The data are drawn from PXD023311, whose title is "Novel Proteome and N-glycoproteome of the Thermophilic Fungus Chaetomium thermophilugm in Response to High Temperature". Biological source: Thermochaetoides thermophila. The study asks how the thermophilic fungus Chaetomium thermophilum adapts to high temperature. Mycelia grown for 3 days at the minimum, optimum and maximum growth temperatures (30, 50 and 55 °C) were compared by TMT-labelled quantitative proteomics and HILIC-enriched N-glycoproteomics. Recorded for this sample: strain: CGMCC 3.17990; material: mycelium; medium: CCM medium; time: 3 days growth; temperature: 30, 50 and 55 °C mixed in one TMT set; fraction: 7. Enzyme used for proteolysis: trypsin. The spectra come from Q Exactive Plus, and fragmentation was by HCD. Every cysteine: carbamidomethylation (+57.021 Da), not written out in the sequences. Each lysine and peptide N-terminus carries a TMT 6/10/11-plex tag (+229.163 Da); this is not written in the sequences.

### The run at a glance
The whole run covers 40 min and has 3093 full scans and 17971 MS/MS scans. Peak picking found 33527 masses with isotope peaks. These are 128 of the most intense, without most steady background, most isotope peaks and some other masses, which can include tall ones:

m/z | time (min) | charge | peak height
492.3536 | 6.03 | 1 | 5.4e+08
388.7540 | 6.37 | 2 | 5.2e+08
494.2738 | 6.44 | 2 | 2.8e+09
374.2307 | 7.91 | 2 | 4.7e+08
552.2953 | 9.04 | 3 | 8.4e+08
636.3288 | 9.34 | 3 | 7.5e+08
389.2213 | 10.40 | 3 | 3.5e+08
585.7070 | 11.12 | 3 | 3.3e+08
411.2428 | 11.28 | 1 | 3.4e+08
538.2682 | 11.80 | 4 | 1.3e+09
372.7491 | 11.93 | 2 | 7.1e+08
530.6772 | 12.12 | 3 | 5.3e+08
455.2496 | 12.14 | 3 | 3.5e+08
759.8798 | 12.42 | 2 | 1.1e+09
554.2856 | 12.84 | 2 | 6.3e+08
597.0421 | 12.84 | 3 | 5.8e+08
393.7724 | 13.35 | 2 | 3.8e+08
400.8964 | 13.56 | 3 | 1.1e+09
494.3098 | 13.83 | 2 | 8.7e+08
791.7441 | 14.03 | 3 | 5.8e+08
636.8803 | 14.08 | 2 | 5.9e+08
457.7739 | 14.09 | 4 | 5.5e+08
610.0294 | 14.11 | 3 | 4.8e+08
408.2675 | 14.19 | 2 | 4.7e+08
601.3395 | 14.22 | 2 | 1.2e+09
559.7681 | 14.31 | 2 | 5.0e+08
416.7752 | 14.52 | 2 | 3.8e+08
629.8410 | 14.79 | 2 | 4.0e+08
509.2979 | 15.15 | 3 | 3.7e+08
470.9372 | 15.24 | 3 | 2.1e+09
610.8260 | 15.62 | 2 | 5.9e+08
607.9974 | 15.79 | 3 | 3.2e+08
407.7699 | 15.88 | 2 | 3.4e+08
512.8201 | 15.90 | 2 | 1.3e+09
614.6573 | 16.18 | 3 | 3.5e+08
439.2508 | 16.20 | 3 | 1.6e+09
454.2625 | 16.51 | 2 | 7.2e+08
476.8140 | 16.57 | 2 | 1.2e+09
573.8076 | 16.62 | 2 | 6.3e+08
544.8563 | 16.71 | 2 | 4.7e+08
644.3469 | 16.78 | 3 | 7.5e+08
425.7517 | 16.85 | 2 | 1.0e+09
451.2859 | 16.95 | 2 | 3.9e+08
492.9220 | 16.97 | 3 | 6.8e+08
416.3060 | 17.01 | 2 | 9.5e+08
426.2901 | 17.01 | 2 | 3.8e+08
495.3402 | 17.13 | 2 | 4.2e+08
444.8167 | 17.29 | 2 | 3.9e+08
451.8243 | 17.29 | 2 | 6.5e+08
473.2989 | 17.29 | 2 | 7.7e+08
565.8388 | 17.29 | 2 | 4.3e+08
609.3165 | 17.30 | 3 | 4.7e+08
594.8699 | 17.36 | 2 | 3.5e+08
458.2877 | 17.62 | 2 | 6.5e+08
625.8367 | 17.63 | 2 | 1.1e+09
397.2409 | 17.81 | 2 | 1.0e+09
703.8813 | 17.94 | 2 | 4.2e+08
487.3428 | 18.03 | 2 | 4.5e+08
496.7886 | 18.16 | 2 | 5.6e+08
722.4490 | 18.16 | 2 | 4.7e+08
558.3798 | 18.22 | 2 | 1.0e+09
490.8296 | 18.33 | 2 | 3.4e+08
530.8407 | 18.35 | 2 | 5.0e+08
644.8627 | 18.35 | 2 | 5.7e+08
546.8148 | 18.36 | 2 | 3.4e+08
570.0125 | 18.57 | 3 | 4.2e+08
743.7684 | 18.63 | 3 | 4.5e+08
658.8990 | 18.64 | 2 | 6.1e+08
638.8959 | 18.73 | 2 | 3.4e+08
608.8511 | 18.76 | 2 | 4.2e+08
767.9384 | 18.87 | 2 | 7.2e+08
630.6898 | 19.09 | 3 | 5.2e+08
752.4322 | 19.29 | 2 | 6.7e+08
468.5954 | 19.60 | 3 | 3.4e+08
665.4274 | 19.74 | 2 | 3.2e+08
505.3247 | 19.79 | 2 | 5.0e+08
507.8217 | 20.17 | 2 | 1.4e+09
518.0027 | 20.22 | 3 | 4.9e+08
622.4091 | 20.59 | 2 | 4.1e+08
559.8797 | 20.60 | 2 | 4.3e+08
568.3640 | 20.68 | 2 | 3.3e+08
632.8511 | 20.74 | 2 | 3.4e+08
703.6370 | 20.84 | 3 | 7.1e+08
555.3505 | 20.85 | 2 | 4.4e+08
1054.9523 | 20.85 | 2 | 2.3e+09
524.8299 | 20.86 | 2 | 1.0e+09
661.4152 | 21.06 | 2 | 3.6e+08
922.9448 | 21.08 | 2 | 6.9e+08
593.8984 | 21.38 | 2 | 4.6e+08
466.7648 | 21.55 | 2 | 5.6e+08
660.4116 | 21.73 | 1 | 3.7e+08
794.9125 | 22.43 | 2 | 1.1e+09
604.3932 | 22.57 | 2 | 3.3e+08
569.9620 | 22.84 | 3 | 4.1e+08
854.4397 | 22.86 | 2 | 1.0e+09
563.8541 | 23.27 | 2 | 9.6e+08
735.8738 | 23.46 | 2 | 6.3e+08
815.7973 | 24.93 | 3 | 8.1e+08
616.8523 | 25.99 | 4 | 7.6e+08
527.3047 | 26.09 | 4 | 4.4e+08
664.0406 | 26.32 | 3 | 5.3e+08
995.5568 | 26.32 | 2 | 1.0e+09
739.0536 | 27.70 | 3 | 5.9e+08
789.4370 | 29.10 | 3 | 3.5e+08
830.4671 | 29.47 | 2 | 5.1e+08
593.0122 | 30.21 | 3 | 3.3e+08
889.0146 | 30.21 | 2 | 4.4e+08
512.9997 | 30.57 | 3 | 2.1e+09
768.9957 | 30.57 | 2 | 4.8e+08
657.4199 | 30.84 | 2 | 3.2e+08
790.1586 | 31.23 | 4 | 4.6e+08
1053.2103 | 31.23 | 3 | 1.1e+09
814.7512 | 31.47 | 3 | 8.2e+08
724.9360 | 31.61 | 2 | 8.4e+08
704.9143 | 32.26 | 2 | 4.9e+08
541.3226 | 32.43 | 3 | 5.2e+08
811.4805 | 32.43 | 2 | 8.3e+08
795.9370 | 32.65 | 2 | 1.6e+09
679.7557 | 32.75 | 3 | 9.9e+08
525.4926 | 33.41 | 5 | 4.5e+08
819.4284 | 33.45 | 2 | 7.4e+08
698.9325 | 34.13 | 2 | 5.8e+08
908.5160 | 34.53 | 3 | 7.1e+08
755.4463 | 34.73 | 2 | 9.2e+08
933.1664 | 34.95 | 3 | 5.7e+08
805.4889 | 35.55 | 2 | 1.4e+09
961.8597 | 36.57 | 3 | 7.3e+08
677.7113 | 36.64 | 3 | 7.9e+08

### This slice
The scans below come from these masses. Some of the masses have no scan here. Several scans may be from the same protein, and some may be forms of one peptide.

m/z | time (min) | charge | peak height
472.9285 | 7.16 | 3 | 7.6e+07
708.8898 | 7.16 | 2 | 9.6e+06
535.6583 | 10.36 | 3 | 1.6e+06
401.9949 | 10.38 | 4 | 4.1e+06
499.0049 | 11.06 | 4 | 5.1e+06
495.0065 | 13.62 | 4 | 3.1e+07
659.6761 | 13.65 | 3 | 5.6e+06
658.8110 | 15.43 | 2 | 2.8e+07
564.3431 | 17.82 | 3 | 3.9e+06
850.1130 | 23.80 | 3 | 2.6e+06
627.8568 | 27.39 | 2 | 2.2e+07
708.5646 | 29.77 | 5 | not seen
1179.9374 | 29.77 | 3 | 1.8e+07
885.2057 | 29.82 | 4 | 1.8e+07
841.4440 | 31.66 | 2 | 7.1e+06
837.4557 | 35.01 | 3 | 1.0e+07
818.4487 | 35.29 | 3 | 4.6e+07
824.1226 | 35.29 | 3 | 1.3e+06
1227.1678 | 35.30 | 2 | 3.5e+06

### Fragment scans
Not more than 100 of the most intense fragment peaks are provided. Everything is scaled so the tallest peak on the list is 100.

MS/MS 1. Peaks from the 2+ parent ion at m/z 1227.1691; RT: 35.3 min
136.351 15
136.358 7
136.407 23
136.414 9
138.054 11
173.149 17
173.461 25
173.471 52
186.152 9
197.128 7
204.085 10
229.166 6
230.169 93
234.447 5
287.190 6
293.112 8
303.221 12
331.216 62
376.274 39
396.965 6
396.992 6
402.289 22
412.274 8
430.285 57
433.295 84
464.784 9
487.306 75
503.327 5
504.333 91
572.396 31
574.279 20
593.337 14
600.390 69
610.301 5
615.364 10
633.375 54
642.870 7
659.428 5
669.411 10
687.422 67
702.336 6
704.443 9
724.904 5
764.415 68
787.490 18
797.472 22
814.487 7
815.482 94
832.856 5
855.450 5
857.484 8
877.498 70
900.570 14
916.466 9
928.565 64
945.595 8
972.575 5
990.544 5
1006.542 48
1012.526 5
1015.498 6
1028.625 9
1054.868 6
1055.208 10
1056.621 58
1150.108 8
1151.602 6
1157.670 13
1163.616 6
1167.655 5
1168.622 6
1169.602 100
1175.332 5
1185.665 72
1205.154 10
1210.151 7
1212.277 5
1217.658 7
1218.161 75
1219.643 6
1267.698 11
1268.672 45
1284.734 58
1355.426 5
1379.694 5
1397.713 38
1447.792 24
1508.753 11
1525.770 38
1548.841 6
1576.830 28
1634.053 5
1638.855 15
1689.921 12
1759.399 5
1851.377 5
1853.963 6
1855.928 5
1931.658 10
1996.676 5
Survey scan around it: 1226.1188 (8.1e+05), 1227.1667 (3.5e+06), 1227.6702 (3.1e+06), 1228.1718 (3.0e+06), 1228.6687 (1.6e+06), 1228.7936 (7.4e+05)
Annotation: 376.274 (y_1), 433.295 (y_2), 504.333 (y_3), 633.375 (y_4), 764.415 (y_5), 877.498 (y_6), 1006.542 (y_7), 1169.602 (y_8), 1268.672 (y_9), 1397.713 (y_10), 1525.770 (y_11), 1638.855 (y_12), 1012.526 (y_16++), 331.216 (b_1), 430.285 (b_2), 487.306 (b_3), 600.390 (b_4), 687.422 (b_5), 815.482 (b_6), 928.565 (b_7), 1056.621 (b_8), 1185.665 (b_9), 1284.734 (b_10), 1447.792 (b_11), 1576.830 (b_12), 1689.921 (b_13), 615.364 (y_4-H2O), 1151.602 (y_8-H2O), 1379.694 (y_10-H2O), 1508.753 (y_11-NH3), 412.274 (b_2-H2O), 669.411 (b_5-H2O), 797.472 (b_6-H2O), 1167.655 (b_9-H2O), 1267.698 (b_10-NH3), 303.221 (a_1), 402.289 (a_2), 572.396 (a_4), 659.428 (a_5), 787.490 (a_6), 900.570 (a_7), 1028.625 (a_8), 1157.670 (a_9), 1548.841 (a_12), 1218.161 (parent-H2O++), 293.112 (internal YE), 230.169 (whole tag)
Candidates:
1) TVGLSQLQEVYELMEAGK, probability 0.99
From: alcohol dehydrogenase (CTHT_0004620, G0RXX4, Chaetomium thermophilum)

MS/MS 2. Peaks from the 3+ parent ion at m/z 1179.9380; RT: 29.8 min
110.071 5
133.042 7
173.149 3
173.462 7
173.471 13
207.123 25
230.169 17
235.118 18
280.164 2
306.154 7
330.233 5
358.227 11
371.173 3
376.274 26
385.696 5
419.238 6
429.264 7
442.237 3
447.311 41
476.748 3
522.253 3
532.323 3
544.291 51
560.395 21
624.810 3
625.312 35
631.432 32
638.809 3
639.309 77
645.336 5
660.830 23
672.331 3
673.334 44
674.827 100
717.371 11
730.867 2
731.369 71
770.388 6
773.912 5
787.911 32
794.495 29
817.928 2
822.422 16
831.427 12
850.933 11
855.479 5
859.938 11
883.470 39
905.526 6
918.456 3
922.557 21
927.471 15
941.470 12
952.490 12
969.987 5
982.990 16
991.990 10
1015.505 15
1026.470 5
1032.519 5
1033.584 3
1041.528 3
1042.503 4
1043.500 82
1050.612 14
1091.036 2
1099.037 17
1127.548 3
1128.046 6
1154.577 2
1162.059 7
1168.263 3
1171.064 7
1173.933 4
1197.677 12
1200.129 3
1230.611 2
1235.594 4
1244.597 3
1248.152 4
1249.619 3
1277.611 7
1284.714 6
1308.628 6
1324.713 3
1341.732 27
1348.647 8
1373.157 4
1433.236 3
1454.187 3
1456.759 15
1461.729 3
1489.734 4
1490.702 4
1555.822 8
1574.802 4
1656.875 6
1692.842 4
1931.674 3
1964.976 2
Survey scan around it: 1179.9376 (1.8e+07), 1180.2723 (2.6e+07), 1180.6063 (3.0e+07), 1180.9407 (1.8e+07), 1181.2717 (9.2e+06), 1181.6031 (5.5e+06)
Annotation: 376.274 (y_1), 447.311 (y_2), 560.395 (y_3), 631.432 (y_4), 794.495 (y_5), 922.557 (y_6), 1050.612 (y_7), 1197.677 (y_8), 1284.714 (y_9), 1341.732 (y_10), 1456.759 (y_11), 1555.822 (y_12), 1656.875 (y_13), 1248.152 (y_21++), 1433.236 (y_24++), 358.227 (b_1), 429.264 (b_2), 544.291 (b_3), 673.334 (b_4), 770.388 (b_5), 883.470 (b_6), 1043.500 (b_7), 1277.611 (b_9), 639.309 (b_9++), 1348.647 (b_10), 674.827 (b_10++), 1461.729 (b_11), 731.369 (b_11++), 1574.802 (b_12), 787.911 (b_12++), 831.427 (b_13++), 859.938 (b_14++), 941.470 (b_15++), 991.990 (b_16++), 1041.528 (b_17++), 1099.037 (b_18++), 1127.548 (b_19++), 1171.064 (b_20++), 1244.597 (b_21++), 1308.628 (b_22++), 1454.187 (b_24++), 905.526 (y_6-NH3), 1033.584 (y_7-NH3), 1324.713 (y_10-NH3), 1026.470 (b_7-NH3), 822.422 (b_13-H2O++), 850.933 (b_14-H2O++), 1964.976 (b_16-H2O), 982.990 (b_16-H2O++), 1032.519 (b_17-H2O++), 1162.059 (b_20-H2O++), 1235.594 (b_21-H2O++), 330.233 (a_1), 645.336 (a_4), 855.479 (a_6), 1015.505 (a_7), 1249.619 (a_9), 1173.933 (parent-H2O+++), 207.123 (internal PH-CO), 235.118 (internal PH), 306.154 (internal PHA), 371.173 (internal PLC), 419.238 (internal PHAL), 532.323 (internal PHALL), 110.071 (immonium H), 133.042 (immonium C(cam)), 230.169 (whole tag), 1128.046 (b_19++ isotope)
Candidates:
1) QADEPLCPHALLSGYTVDGSFQQYAIAK, probability 0.99
From: alcohol dehydrogenase (CTHT_0004620, G0RXX4, Chaetomium thermophilum)

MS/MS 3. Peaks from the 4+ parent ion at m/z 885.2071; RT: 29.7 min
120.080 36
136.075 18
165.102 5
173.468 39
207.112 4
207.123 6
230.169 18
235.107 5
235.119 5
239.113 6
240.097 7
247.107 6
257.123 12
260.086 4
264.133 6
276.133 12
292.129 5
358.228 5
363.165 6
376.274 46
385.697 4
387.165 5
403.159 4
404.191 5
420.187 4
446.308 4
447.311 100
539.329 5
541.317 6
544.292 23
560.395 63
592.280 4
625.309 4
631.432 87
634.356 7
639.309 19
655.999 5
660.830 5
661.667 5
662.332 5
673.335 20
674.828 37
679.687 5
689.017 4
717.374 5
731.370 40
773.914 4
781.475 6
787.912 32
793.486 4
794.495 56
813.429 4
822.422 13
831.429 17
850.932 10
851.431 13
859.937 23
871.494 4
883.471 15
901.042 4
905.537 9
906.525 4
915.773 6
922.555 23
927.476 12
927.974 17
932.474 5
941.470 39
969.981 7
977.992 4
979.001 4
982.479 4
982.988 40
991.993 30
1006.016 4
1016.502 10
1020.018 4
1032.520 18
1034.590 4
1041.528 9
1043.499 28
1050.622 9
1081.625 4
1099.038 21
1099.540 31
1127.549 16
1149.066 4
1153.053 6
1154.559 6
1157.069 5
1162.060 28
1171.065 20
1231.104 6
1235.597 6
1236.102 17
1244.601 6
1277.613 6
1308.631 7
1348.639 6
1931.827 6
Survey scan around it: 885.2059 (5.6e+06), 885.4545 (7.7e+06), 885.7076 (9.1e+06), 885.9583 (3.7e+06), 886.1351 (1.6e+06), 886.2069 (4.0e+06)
The same neutral mass as scan 2, at another charge and at about the same time. The peaks in common include scan 2's b_21++, b_22++, y_1, y_2, y_3, y_4, y_5 and y_6.
Annotation: 376.274 (y_1), 447.311 (y_2), 560.395 (y_3), 631.432 (y_4), 794.495 (y_5), 922.555 (y_6), 358.228 (b_1), 544.292 (b_3), 673.335 (b_4), 883.471 (b_6), 1043.499 (b_7), 1277.613 (b_9), 639.309 (b_9++), 1348.639 (b_10), 674.828 (b_10++), 731.370 (b_11++), 787.912 (b_12++), 831.429 (b_13++), 859.937 (b_14++), 941.470 (b_15++), 991.993 (b_16++), 1041.528 (b_17++), 1099.038 (b_18++), 1127.549 (b_19++), 1171.065 (b_20++), 1244.601 (b_21++), 1308.631 (b_22++), 822.422 (b_13-H2O++), 850.932 (b_14-H2O++), 851.431 (b_14-NH3++), 982.988 (b_16-H2O++), 1032.520 (b_17-H2O++), 1162.060 (b_20-H2O++), 1235.597 (b_21-H2O++), 207.112 (internal SF-CO), 207.123 (internal PH-CO), 235.107 (internal SF), 235.119 (internal PH), 257.123 (internal QQ), 260.086 (internal DGS), 264.133 (internal QY-CO), 276.133 (internal FQ), 292.129 (internal QY), 363.165 (internal SFQ), 404.191 (internal FQQ), 420.187 (internal QQY), 120.080 (immonium F), 136.075 (immonium Y), 230.169 (whole tag), 1099.540 (b_18++ isotope), 1236.102 (b_21-H2O++ isotope)
Candidates:
1) QADEPLCPHALLSGYTVDGSFQQYAIAK, probability 0.99
From: alcohol dehydrogenase (CTHT_0004620, G0RXX4, Chaetomium thermophilum)

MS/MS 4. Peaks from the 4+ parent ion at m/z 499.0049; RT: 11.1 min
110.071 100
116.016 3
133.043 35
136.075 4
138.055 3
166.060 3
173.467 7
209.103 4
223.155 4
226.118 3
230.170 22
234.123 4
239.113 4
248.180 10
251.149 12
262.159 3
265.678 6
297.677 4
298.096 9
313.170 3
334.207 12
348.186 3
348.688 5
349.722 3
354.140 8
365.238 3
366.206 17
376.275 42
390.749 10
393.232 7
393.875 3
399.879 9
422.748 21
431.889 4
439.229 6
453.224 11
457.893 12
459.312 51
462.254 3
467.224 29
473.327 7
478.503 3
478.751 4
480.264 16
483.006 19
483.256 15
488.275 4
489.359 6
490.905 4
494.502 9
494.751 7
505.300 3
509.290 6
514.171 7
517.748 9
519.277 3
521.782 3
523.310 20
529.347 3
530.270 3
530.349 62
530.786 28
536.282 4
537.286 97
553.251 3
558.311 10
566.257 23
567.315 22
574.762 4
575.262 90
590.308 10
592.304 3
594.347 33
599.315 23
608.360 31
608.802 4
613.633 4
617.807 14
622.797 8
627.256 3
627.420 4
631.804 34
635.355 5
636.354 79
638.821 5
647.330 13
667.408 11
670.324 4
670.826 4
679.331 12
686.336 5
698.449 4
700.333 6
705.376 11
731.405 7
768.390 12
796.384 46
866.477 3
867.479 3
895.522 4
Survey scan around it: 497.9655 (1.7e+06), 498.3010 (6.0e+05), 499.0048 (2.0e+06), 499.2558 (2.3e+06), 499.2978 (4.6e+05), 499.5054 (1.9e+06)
Annotation: 376.275 (y_1), 523.310 (y_2), 262.159 (y_2++), 594.347 (y_3), 297.677 (y_3++), 731.405 (y_4), 366.206 (y_4++), 422.748 (y_5++), 530.786 (y_7++), 599.315 (y_8++), 399.879 (y_8+++), 679.331 (y_9++), 453.224 (y_9+++), 393.232 (b_1), 480.264 (b_2), 537.286 (b_3), 636.354 (b_4), 796.384 (b_5), 467.224 (b_6++), 517.748 (b_7++), 575.262 (b_8++), 631.804 (b_9++), 700.333 (b_10++), 490.905 (b_11+++), 459.312 (y_2-CH4SO), 505.300 (y_2-H2O), 530.349 (y_3-CH4SO), 265.678 (y_3-CH4SO++), 667.408 (y_4-CH4SO), 334.207 (y_4-CH4SO++), 390.749 (y_5-CH4SO++), 895.522 (y_6-CH4SO), 521.782 (y_7-H2O++), 567.315 (y_8-CH4SO++), 590.308 (y_8-H2O++), 647.330 (y_9-CH4SO++), 670.324 (y_9-H2O++), 462.254 (b_2-H2O), 519.277 (b_3-H2O), 566.257 (b_8-H2O++), 622.797 (b_9-H2O++), 365.238 (a_1), 509.290 (a_3), 608.360 (a_4), 768.390 (a_5), 483.006 (parent-CH4SO++++), 494.502 (parent-H2O++++), 494.751 (parent-NH3++++), 209.103 (internal HA), 223.155 (internal LH-CO), 239.113 (internal HT), 251.149 (internal LH), 298.096 (internal CH), 354.140 (internal HTD), 514.171 (internal CHTD), 110.071 (immonium H), 133.043 (immonium C(cam)), 136.075 (immonium Y), 230.170 (whole tag), 483.256 (parent-CH4SO++++ isotope), 670.826 (y_9-H2O++ isotope)
Candidates:
1) YSGVCHTDLHAM[Oxidation]K, probability 0.99
From: alcohol dehydrogenase (CTHT_0004620, G0RXX4, Chaetomium thermophilum)

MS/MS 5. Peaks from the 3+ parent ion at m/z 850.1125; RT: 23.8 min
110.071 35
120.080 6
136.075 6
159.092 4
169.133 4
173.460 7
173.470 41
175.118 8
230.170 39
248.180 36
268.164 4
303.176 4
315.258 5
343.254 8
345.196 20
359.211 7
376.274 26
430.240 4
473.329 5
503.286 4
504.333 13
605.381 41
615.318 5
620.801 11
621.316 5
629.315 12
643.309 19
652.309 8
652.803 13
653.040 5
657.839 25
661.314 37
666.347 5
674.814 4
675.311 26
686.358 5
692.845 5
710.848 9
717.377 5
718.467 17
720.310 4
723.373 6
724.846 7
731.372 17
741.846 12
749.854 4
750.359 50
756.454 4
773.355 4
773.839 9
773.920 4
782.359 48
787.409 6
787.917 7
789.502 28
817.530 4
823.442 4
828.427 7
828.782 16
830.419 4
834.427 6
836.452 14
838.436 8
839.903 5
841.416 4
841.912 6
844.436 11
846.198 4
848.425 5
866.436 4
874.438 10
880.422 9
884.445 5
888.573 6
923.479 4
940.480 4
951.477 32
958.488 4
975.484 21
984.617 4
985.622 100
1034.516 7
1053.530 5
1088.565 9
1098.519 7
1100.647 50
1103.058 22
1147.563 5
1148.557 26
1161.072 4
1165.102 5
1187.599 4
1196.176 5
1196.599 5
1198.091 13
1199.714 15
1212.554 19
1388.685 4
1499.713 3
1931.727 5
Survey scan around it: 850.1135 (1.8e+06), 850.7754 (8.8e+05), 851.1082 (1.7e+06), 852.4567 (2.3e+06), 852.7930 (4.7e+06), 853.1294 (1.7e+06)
Annotation: 376.274 (y_1), 504.333 (y_2), 605.381 (y_3), 718.467 (y_4), 789.502 (y_5), 888.573 (y_6), 985.622 (y_7), 1100.647 (y_8), 1199.714 (y_9), 343.254 (b_1), 503.286 (b_2), 666.347 (b_3), 723.373 (b_4), 836.452 (b_5), 951.477 (b_6), 1098.519 (b_7), 1212.554 (b_8), 675.311 (b_9++), 724.846 (b_10++), 782.359 (b_11++), 880.422 (b_13++), 848.425 (y_13-NH3++), 1034.516 (b_7-CH4SO), 1148.557 (b_8-CH4SO), 1499.713 (b_11-CH4SO), 773.355 (b_11-H2O++), 773.839 (b_11-NH3++), 315.258 (a_1), 923.479 (a_6), 828.782 (parent-CH4SO+++), 844.436 (parent-NH3+++), 268.164 (internal PVA), 110.071 (immonium H), 136.075 (immonium Y), 230.170 (whole tag)
Candidates:
1) LCYGLDM[Oxidation]NHVDPVAITQK, probability 0.99
From: Ribonucleoside-diphosphate reductase (CTHT_0007080, G0RYL1, Chaetomium thermophilum)

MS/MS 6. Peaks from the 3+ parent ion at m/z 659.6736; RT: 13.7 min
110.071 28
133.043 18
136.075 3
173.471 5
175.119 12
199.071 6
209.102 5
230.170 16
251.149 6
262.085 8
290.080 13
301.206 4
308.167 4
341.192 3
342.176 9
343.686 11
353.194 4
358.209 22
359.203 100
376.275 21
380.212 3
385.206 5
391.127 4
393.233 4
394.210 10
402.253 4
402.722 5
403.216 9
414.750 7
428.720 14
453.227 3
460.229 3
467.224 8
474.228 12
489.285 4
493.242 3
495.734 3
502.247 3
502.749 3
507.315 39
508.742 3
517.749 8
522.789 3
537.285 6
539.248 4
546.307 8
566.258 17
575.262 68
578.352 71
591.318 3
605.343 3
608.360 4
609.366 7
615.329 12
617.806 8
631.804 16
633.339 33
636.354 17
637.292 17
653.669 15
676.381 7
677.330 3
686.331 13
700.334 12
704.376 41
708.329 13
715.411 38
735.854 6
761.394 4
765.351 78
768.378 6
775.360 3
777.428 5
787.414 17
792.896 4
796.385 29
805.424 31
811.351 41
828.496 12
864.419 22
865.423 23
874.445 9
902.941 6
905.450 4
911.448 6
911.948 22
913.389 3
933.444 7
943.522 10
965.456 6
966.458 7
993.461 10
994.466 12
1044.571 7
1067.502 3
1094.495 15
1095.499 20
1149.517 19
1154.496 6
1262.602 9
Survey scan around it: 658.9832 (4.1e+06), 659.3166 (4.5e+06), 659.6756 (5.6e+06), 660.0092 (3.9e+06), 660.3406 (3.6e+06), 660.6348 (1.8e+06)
Relative to scan 4, the neutral mass is about 15.99 Da lighter. Shared peaks include scan 4's b_4, b_5, b_6++, b_7++, b_8++, b_9++, b_10++ and y_1. Moved by the same mass, divided by the ion's charge: scan 4's y_2 to 507.315, y_3 to 578.352, y_4 to 715.411, y_4++ to 358.209, y_5++ to 414.750.
Annotation: 376.275 (y_1), 507.315 (y_2), 578.352 (y_3), 715.411 (y_4), 358.209 (y_4++), 828.496 (y_5), 414.750 (y_5++), 943.522 (y_6), 1044.571 (y_7), 522.789 (y_7++), 591.318 (y_8++), 792.896 (y_12++), 393.233 (b_1), 537.285 (b_3), 636.354 (b_4), 796.385 (b_5), 933.444 (b_6), 467.224 (b_6++), 517.749 (b_7++), 1149.517 (b_8), 575.262 (b_8++), 1262.602 (b_9), 631.804 (b_9++), 700.334 (b_10++), 735.854 (b_11++), 508.742 (b_7-H2O++), 566.258 (b_8-H2O++), 608.360 (a_4), 905.450 (a_6), 653.669 (parent-H2O+++), 453.227 (internal LHAM), 110.071 (immonium H), 133.043 (immonium C(cam)), 136.075 (immonium Y), 230.170 (whole tag)
Candidates:
1) YSGVCHTDLHAMK, probability 0.99
From: alcohol dehydrogenase (CTHT_0004620, G0RXX4, Chaetomium thermophilum)

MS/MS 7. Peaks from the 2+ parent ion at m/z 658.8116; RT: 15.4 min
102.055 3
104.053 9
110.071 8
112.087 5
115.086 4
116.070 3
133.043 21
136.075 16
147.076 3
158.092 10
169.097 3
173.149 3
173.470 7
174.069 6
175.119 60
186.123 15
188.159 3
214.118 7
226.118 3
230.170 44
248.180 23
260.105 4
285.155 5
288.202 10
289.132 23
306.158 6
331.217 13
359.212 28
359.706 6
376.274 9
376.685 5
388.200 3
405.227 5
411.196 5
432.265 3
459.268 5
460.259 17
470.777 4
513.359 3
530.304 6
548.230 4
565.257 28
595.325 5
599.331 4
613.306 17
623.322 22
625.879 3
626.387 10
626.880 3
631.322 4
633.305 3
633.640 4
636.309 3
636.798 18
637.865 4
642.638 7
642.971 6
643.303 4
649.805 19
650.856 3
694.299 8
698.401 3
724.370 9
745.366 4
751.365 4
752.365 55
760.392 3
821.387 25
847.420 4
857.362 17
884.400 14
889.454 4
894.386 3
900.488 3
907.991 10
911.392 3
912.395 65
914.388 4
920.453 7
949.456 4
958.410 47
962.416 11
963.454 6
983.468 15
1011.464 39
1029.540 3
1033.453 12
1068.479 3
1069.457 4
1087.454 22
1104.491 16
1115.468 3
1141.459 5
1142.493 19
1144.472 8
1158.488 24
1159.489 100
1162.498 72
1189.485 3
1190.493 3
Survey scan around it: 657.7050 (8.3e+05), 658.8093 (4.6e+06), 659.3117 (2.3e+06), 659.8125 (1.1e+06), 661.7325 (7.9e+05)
Annotation: 175.119 (y_1), 306.158 (y_2), 405.227 (y_3), 565.257 (y_4), 694.299 (y_5), 857.362 (y_6), 958.410 (y_7), 359.212 (b_1), 460.259 (b_2), 623.322 (b_3), 752.365 (b_4), 912.395 (b_5), 1011.464 (b_6), 1142.493 (b_7), 158.092 (y_1-NH3), 289.132 (y_2-NH3), 388.200 (y_3-NH3), 548.230 (y_4-NH3), 894.386 (b_5-H2O), 331.217 (a_1), 432.265 (a_2), 595.325 (a_3), 724.370 (a_4), 884.400 (a_5), 983.468 (a_6), 649.805 (parent-H2O++), 260.105 (internal CV), 102.055 (immonium E), 104.053 (immonium M), 112.087 (immonium R-NH3), 133.043 (immonium C(cam)), 136.075 (immonium Y), 230.170 (whole tag)
Candidates:
1) ETYECVMR, probability 0.99
From: Ribonucleoside-diphosphate reductase (CTHT_0007080, G0RYL1, Chaetomium thermophilum)

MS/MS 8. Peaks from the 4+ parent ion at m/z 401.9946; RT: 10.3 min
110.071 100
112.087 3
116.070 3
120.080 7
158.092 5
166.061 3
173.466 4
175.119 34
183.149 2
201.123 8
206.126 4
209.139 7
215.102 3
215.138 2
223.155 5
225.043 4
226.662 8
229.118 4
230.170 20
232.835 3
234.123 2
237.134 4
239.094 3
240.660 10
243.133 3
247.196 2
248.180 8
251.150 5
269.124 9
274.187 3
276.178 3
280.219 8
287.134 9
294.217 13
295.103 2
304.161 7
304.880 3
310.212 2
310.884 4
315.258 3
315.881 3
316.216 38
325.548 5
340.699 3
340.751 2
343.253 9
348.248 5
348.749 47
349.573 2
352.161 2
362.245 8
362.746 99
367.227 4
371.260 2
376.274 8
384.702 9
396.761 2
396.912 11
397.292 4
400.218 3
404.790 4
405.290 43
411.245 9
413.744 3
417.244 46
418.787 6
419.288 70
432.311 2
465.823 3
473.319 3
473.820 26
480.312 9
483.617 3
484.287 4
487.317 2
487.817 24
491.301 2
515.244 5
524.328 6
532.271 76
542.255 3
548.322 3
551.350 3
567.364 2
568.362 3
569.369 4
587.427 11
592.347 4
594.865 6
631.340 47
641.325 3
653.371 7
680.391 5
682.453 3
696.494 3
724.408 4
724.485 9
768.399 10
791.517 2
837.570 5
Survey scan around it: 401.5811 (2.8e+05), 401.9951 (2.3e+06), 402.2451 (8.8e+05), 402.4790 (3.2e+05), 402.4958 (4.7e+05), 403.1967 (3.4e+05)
Annotation: 175.119 (y_1), 304.161 (y_2), 417.244 (y_3), 532.271 (y_4), 631.340 (y_5), 768.399 (y_6), 384.702 (y_6++), 587.427 (b_1), 294.217 (b_1++), 724.485 (b_2), 362.746 (b_2++), 837.570 (b_3), 419.288 (b_3++), 487.817 (b_4++), 325.548 (b_4+++), 594.865 (b_6++), 396.912 (b_6+++), 158.092 (y_1-NH3), 287.134 (y_2-NH3), 400.218 (y_3-NH3), 515.244 (y_4-NH3), 696.494 (a_2), 201.123 (internal DI-CO), 209.139 (internal HV-CO), 215.102 (internal VD), 215.138 (internal IE-CO), 223.155 (internal HL-CO), 229.118 (internal DI), 237.134 (internal HV), 243.133 (internal IE), 251.150 (internal HL), 352.161 (internal HVD), 110.071 (immonium H), 112.087 (immonium R-NH3), 230.170 (whole tag)
Candidates:
1) KHLHVDIER, probability 0.99
From: DUF8035 domain-containing protein (CTHT_0014550, G0S1R6, Chaetomium thermophilum)

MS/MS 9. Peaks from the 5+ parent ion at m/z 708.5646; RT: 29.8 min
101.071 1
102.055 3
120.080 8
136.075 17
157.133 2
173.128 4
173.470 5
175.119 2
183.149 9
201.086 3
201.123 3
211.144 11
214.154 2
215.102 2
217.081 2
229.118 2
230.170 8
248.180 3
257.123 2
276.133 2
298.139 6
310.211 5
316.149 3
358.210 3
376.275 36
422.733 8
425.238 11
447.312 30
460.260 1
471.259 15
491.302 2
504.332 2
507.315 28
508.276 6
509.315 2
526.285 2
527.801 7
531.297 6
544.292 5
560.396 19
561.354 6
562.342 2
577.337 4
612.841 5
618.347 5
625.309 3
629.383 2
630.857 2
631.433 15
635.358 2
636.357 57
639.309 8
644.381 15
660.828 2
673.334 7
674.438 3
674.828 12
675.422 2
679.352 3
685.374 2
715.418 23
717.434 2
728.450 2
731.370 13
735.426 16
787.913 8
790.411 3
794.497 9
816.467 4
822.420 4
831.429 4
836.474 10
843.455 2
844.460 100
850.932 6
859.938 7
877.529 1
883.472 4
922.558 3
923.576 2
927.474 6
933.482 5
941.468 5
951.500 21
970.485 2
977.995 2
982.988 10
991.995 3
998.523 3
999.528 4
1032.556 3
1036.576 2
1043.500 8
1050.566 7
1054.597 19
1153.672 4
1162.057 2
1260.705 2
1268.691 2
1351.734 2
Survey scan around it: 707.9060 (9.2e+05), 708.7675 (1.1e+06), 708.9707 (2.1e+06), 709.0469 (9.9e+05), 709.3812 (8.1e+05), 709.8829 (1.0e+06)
Annotation: 376.275 (y_1), 447.312 (y_2), 560.396 (y_3), 631.433 (y_4), 794.497 (y_5), 922.558 (y_6), 544.292 (b_3), 673.334 (b_4), 883.472 (b_6), 1043.500 (b_7), 639.309 (b_9++), 674.828 (b_10++), 731.370 (b_11++), 787.913 (b_12++), 831.429 (b_13++), 859.938 (b_14++), 941.468 (b_15++), 991.995 (b_16++), 526.285 (b_3-H2O), 822.420 (b_13-H2O++), 850.932 (b_14-H2O++), 982.988 (b_16-H2O++), 1162.057 (b_20-H2O++), 298.139 (internal TVD-H2O), 316.149 (internal TVD), 101.071 (immonium Q), 102.055 (immonium E), 120.080 (immonium F), 136.075 (immonium Y), 230.170 (whole tag)
Candidates:
1) QADEPLCPHALLSGYTVDGSFQQYAIAK with an M+1 precursor, probability 0.80
2) QADEPLCPHALLSGYTVDGSFQ[Deamidated]QYAIAK, probability 0.15
The extra dalton could be deamidation or an isotope peak.
From: alcohol dehydrogenase (CTHT_0004620, G0RXX4, Chaetomium thermophilum)

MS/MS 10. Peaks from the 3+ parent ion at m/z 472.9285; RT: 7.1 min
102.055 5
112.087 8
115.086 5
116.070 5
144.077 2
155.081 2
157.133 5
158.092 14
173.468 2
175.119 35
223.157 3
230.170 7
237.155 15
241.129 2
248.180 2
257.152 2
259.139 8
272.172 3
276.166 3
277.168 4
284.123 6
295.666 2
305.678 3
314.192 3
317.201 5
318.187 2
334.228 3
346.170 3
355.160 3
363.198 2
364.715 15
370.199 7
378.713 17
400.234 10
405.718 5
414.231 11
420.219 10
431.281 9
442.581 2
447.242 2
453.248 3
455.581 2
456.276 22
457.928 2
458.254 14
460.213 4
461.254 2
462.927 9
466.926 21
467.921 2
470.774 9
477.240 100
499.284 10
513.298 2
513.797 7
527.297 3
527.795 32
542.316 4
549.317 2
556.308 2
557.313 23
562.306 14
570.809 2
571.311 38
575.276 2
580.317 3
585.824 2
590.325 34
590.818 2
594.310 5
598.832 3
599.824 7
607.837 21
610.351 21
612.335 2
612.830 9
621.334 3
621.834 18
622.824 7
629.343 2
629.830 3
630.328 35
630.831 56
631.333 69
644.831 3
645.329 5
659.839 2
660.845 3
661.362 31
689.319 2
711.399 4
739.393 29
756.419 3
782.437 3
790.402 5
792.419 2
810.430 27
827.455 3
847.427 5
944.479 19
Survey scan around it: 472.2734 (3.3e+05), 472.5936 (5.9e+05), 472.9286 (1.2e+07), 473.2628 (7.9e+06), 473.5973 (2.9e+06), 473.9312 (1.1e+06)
Annotation: 175.119 (y_1), 276.166 (y_2), 363.198 (y_3), 420.219 (y_4), 477.240 (y_5), 590.325 (y_6), 295.666 (y_6++), 661.362 (y_7), 790.402 (y_8), 847.427 (y_9), 944.479 (y_10), 317.201 (b_1), 237.155 (b_2++), 314.192 (b_4++), 756.419 (b_5), 378.713 (b_5++), 827.455 (b_6), 414.231 (b_6++), 470.774 (b_7++), 499.284 (b_8++), 527.795 (b_9++), 571.311 (b_10++), 621.834 (b_11++), 158.092 (y_1-NH3), 259.139 (y_2-NH3), 346.170 (y_3-NH3), 460.213 (y_5-NH3), 456.276 (b_2-NH3), 277.168 (b_3-NH3++), 610.351 (b_4-NH3), 305.678 (b_4-NH3++), 739.393 (b_5-NH3), 370.199 (b_5-NH3++), 810.430 (b_6-NH3), 405.718 (b_6-NH3++), 562.306 (b_10-H2O++), 612.830 (b_11-H2O++), 466.926 (parent-H2O+++), 155.081 (internal PG), 284.123 (internal PGE), 355.160 (internal PGEA), 102.055 (immonium E), 112.087 (immonium R-NH3), 230.170 (whole tag)
Candidates:
1) SRPGEAIGGSTR, probability 0.99
From: DUF8035 domain-containing protein (CTHT_0014550, G0S1R6, Chaetomium thermophilum)
Probable second peptide in the scan: SPQSPNSSEPR, 3+, precursor 472.24. Ions: 272.172 (y_2), 542.316 (b_3), 575.276 (y_5), 629.343 (b_4), 689.319 (y_6)

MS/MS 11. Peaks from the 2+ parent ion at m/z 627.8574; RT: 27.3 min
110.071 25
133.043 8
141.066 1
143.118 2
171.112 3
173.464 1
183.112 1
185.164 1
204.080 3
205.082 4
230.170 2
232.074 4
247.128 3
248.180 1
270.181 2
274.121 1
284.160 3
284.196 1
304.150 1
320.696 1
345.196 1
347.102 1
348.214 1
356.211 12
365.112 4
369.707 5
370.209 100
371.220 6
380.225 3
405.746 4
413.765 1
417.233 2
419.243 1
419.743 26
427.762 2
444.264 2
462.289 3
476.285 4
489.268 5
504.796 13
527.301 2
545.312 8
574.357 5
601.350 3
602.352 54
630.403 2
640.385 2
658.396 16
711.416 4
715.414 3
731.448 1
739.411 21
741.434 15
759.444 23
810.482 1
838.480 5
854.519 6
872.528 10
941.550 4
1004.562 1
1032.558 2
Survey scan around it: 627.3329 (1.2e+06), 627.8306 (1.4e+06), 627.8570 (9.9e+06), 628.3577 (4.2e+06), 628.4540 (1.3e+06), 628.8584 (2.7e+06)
Annotation: 247.128 (y_2), 304.150 (y_3), 417.233 (y_4), 489.268 (b_3), 602.352 (b_4), 739.411 (b_5), 370.209 (b_5++), 838.480 (b_6), 419.743 (b_6++), 476.285 (b_7++), 504.796 (b_8++), 574.357 (a_4), 711.416 (a_5), 810.482 (a_6), 143.118 (internal GL-CO), 171.112 (internal GL), 270.181 (internal VIG), 284.196 (internal IGI), 110.071 (immonium H), 230.170 (whole tag)
Candidates:
1) AMGLHVIGID, probability 0.98
From: alcohol dehydrogenase (CTHT_0004620, G0RXX4, Chaetomium thermophilum)

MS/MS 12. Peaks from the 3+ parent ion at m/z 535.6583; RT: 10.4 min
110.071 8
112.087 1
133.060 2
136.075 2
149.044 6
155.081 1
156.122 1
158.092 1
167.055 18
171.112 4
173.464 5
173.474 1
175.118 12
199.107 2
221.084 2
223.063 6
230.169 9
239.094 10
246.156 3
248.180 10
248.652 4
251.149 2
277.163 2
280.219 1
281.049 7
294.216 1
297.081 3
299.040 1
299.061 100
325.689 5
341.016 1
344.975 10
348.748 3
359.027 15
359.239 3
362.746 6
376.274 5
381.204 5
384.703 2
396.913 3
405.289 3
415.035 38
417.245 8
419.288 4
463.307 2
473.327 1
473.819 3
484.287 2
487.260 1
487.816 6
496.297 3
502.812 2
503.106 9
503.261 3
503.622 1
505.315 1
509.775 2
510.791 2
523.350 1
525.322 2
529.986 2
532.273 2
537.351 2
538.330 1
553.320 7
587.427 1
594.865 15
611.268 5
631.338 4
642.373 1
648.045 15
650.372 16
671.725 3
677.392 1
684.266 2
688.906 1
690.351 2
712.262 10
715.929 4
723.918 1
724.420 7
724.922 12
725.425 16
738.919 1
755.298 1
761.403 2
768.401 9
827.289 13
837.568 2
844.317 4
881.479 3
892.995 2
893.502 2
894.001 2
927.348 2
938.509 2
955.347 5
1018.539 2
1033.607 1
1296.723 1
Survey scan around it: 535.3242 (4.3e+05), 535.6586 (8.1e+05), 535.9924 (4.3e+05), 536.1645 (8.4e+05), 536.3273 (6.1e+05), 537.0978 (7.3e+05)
Same neutral mass as scan 8, at another charge and at about the same time. Shared peaks include scan 8's b_4++, b_6++, y_1, y_3, y_4, y_5, y_6 and y_6++.
Annotation: 175.118 (y_1), 417.245 (y_3), 532.273 (y_4), 631.338 (y_5), 768.401 (y_6), 384.703 (y_6++), 881.479 (y_7), 1018.539 (y_8), 509.775 (y_8++), 587.427 (b_1), 294.216 (b_1++), 362.746 (b_2++), 837.568 (b_3), 419.288 (b_3++), 487.816 (b_4++), 537.351 (b_5++), 594.865 (b_6++), 715.929 (b_8++), 158.092 (y_1-NH3), 529.986 (parent-NH3+++), 110.071 (immonium H), 112.087 (immonium R-NH3), 230.169 (whole tag)
Candidates:
1) KHLHVDIER, probability 0.99
From: DUF8035 domain-containing protein (CTHT_0014550, G0S1R6, Chaetomium thermophilum)

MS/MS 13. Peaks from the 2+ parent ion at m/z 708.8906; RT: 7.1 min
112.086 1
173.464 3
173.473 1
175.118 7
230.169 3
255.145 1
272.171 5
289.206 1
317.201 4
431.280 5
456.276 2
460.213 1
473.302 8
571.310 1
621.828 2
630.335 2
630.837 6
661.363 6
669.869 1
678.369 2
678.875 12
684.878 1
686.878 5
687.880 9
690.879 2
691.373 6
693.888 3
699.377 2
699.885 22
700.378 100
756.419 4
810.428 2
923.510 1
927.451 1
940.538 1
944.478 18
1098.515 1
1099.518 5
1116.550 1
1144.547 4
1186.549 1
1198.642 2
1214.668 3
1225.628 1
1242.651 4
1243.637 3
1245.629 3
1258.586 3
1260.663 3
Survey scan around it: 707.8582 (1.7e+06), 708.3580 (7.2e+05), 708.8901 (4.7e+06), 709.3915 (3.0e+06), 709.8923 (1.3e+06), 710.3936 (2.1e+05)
Same neutral mass as scan 10, in a different charge state and at about the same time. The peaks in common include that scan's b_1, b_5, b_10++, b_11++, y_1, y_7 and y_10.
Annotation: 175.118 (y_1), 661.363 (y_7), 944.478 (y_10), 317.201 (b_1), 473.302 (b_2), 756.419 (b_5), 940.538 (b_7), 571.310 (b_10++), 1242.651 (b_11), 621.828 (b_11++), 460.213 (y_5-NH3), 927.451 (y_10-NH3), 456.276 (b_2-NH3), 810.428 (b_6-NH3), 923.510 (b_7-NH3), 1225.628 (b_11-NH3), 289.206 (a_1), 1214.668 (a_11), 699.885 (parent-H2O++), 700.378 (parent-NH3++), 112.086 (immonium R-NH3), 230.169 (whole tag)
Candidates:
1) SRPGEAIGGSTR, probability 0.99
From: DUF8035 domain-containing protein (CTHT_0014550, G0S1R6, Chaetomium thermophilum)

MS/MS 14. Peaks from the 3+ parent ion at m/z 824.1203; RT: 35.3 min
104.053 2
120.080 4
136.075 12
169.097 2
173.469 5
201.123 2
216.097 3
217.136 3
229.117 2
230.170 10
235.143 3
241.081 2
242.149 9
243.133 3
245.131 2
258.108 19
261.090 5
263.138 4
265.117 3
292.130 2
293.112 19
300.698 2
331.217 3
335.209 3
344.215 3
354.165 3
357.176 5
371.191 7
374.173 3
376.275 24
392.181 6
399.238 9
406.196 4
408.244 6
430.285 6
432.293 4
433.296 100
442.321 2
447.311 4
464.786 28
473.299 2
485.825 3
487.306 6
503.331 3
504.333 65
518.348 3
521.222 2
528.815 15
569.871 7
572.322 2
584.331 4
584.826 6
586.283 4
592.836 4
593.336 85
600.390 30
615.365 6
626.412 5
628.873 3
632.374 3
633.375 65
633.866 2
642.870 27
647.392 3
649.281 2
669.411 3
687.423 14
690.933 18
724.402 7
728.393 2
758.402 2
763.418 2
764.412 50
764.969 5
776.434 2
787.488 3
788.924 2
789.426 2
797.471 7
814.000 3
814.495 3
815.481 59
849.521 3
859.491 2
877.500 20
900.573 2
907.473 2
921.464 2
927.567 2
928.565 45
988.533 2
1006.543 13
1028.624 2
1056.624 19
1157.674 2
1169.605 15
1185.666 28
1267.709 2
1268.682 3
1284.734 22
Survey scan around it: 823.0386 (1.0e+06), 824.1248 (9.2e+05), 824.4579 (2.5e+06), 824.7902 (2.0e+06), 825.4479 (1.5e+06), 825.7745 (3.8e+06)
Annotation: 376.275 (y_1), 433.296 (y_2), 504.333 (y_3), 633.375 (y_4), 331.217 (b_1), 430.285 (b_2), 487.306 (b_3), 600.390 (b_4), 687.423 (b_5), 815.481 (b_6), 928.565 (b_7), 1056.624 (b_8), 1185.666 (b_9), 1284.734 (b_10), 615.365 (y_4-H2O), 669.411 (b_5-H2O), 797.471 (b_6-H2O), 1267.709 (b_10-NH3), 787.488 (a_6), 900.573 (a_7), 1028.624 (a_8), 1157.674 (a_9), 201.123 (internal LS), 216.097 (internal SQ), 229.117 (internal EV), 235.143 (internal VY-CO), 242.149 (internal QL), 243.133 (internal EL), 258.108 (internal QE), 263.138 (internal VY), 265.117 (internal YE-CO), 293.112 (internal YE), 357.176 (internal QEV), 371.191 (internal LQE), 374.173 (internal EVY-H2O), 392.181 (internal EVY), 406.196 (internal YEL), 521.222 (internal EVYE), 104.053 (immonium M), 136.075 (immonium Y), 230.170 (whole tag)
Candidates:
1) TVGLSQLQEVYELM[Oxidation]EAGK with an M+1 precursor, probability 0.90
From: alcohol dehydrogenase (CTHT_0004620, G0RXX4, Chaetomium thermophilum)

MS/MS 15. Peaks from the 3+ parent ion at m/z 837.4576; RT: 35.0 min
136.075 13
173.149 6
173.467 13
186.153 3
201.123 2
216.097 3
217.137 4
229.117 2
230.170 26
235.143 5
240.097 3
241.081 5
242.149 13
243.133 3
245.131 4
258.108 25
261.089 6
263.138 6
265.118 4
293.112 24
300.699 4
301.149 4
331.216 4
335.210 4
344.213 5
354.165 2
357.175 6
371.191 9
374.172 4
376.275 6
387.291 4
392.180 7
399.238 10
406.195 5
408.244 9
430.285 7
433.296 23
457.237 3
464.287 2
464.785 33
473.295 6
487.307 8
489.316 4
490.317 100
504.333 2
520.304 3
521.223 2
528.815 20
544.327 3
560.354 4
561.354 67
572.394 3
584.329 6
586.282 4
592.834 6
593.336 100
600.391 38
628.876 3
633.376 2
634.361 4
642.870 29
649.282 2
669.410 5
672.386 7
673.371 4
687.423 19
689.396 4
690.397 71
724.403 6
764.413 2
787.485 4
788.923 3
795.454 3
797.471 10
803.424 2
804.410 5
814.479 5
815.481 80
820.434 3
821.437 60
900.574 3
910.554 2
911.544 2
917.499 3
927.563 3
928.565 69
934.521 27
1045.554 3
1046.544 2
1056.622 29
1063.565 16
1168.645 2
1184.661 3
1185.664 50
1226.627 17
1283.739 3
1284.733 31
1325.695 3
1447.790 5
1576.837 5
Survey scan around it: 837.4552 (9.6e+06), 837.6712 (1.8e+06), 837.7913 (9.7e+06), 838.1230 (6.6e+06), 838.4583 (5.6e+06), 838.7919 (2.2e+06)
Annotation: none made
Candidates: none found

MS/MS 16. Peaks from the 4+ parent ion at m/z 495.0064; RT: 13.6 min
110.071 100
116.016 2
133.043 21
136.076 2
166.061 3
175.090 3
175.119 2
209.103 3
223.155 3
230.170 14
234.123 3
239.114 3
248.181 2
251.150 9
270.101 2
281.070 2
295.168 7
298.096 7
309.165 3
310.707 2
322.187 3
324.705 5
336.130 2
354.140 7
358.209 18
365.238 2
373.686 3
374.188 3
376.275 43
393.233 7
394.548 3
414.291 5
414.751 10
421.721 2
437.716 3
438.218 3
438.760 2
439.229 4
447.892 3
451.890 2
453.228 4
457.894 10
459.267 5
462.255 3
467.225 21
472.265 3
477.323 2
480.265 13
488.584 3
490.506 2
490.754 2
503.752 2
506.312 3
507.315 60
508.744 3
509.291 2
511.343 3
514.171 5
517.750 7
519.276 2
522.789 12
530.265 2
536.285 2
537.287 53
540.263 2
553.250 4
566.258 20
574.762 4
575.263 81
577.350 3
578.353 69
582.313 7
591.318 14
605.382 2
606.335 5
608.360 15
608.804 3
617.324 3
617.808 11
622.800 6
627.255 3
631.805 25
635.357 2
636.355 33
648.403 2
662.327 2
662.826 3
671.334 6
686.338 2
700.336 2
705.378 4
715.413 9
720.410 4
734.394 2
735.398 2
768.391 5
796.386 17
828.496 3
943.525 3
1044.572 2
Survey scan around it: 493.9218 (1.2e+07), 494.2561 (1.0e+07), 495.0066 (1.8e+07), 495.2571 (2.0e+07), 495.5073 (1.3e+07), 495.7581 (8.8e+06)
Same neutral mass as scan 6, at another charge and at about the same time. Recurring here: that scan's y_4, y_4++, y_5, y_5++, y_6, y_7, y_7++ and y_8++.
Annotation: 376.275 (y_1), 507.315 (y_2), 578.353 (y_3), 715.413 (y_4), 358.209 (y_4++), 828.496 (y_5), 414.751 (y_5++), 943.525 (y_6), 472.265 (y_6++), 1044.572 (y_7), 522.789 (y_7++), 591.318 (y_8++), 394.548 (y_8+++), 671.334 (y_9++), 447.892 (y_9+++), 393.233 (b_1), 480.265 (b_2), 537.287 (b_3), 636.355 (b_4), 796.386 (b_5), 467.225 (b_6++), 517.750 (b_7++), 575.263 (b_8++), 631.805 (b_9++), 700.336 (b_10++), 582.313 (y_8-H2O++), 662.327 (y_9-H2O++), 662.826 (y_9-NH3++), 462.255 (b_2-H2O), 519.276 (b_3-H2O), 508.744 (b_7-H2O++), 566.258 (b_8-H2O++), 622.800 (b_9-H2O++), 365.238 (a_1), 509.291 (a_3), 608.360 (a_4), 768.391 (a_5), 490.506 (parent-H2O++++), 490.754 (parent-NH3++++), 209.103 (internal HA), 223.155 (internal LH-CO), 239.114 (internal HT), 251.150 (internal LH), 270.101 (internal CH-CO), 298.096 (internal CH), 322.187 (internal LHA), 336.130 (internal HTD-H2O), 354.140 (internal HTD), 453.228 (internal LHAM), 514.171 (internal CHTD), 110.071 (immonium H), 133.043 (immonium C(cam)), 136.076 (immonium Y), 230.170 (whole tag)
Candidates:
1) YSGVCHTDLHAMK, probability 0.99
From: alcohol dehydrogenase (CTHT_0004620, G0RXX4, Chaetomium thermophilum)
Probable second peptide in the scan: LAPHIDQTK, 3+, precursor 494.30. Ions: 414.291 (b_2), 477.323 (y_2), 511.343 (b_3), 605.382 (y_3), 648.403 (b_4), 720.410 (y_4)

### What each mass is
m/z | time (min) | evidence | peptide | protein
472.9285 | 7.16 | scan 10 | SRPGEAIGGSTR | DUF8035 domain-containing protein (G0S1R6)
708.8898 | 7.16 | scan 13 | SRPGEAIGGSTR | DUF8035 domain-containing protein (G0S1R6)
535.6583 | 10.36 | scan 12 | KHLHVDIER | DUF8035 domain-containing protein (G0S1R6)
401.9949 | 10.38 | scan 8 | KHLHVDIER | DUF8035 domain-containing protein (G0S1R6)
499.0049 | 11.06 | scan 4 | YSGVCHTDLHAM[Oxidation]K | alcohol dehydrogenase (G0RXX4)
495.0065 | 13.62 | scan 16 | YSGVCHTDLHAMK | alcohol dehydrogenase (G0RXX4)
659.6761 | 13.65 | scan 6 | YSGVCHTDLHAMK | alcohol dehydrogenase (G0RXX4)
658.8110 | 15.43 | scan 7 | ETYECVMR | Ribonucleoside-diphosphate reductase (G0RYL1)
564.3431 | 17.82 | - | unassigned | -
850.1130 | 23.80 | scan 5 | LCYGLDM[Oxidation]NHVDPVAITQK | Ribonucleoside-diphosphate reductase (G0RYL1)
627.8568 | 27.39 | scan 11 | AMGLHVIGID | alcohol dehydrogenase (G0RXX4)
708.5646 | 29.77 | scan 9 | QADEPLCPHALLSGYTVDGSFQQYAIAK with an M+1 precursor (uncertain) | alcohol dehydrogenase (G0RXX4)
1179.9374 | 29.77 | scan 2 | QADEPLCPHALLSGYTVDGSFQQYAIAK | alcohol dehydrogenase (G0RXX4)
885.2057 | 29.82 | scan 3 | QADEPLCPHALLSGYTVDGSFQQYAIAK | alcohol dehydrogenase (G0RXX4)
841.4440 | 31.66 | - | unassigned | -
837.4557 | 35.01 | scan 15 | unassigned | -
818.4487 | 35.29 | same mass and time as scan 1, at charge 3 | TVGLSQLQEVYELMEAGK | alcohol dehydrogenase (G0RXX4)
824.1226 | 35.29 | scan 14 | TVGLSQLQEVYELM[Oxidation]EAGK with an M+1 precursor | alcohol dehydrogenase (G0RXX4)
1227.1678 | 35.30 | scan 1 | TVGLSQLQEVYELMEAGK | alcohol dehydrogenase (G0RXX4)

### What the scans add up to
- Scans 1, 2, 3, 4, 6, 9, 11, 14 and 16: 4 peptides of alcohol dehydrogenase (CTHT_0004620, G0RXX4, Chaetomium thermophilum). These scans cover residues 43-55, 109-136, 196-205 and 325-342 of its 353 residues.
- Scans 5 and 7: 2 peptides of Ribonucleoside-diphosphate reductase (CTHT_0007080, G0RYL1, Chaetomium thermophilum). These scans cover residues 25-42 and 119-126 of its 910 residues.
- Scans 8, 10, 12 and 13: 2 peptides of DUF8035 domain-containing protein (CTHT_0014550, G0S1R6, Chaetomium thermophilum). These scans cover residues 247-255 and 296-307 of its 562 residues.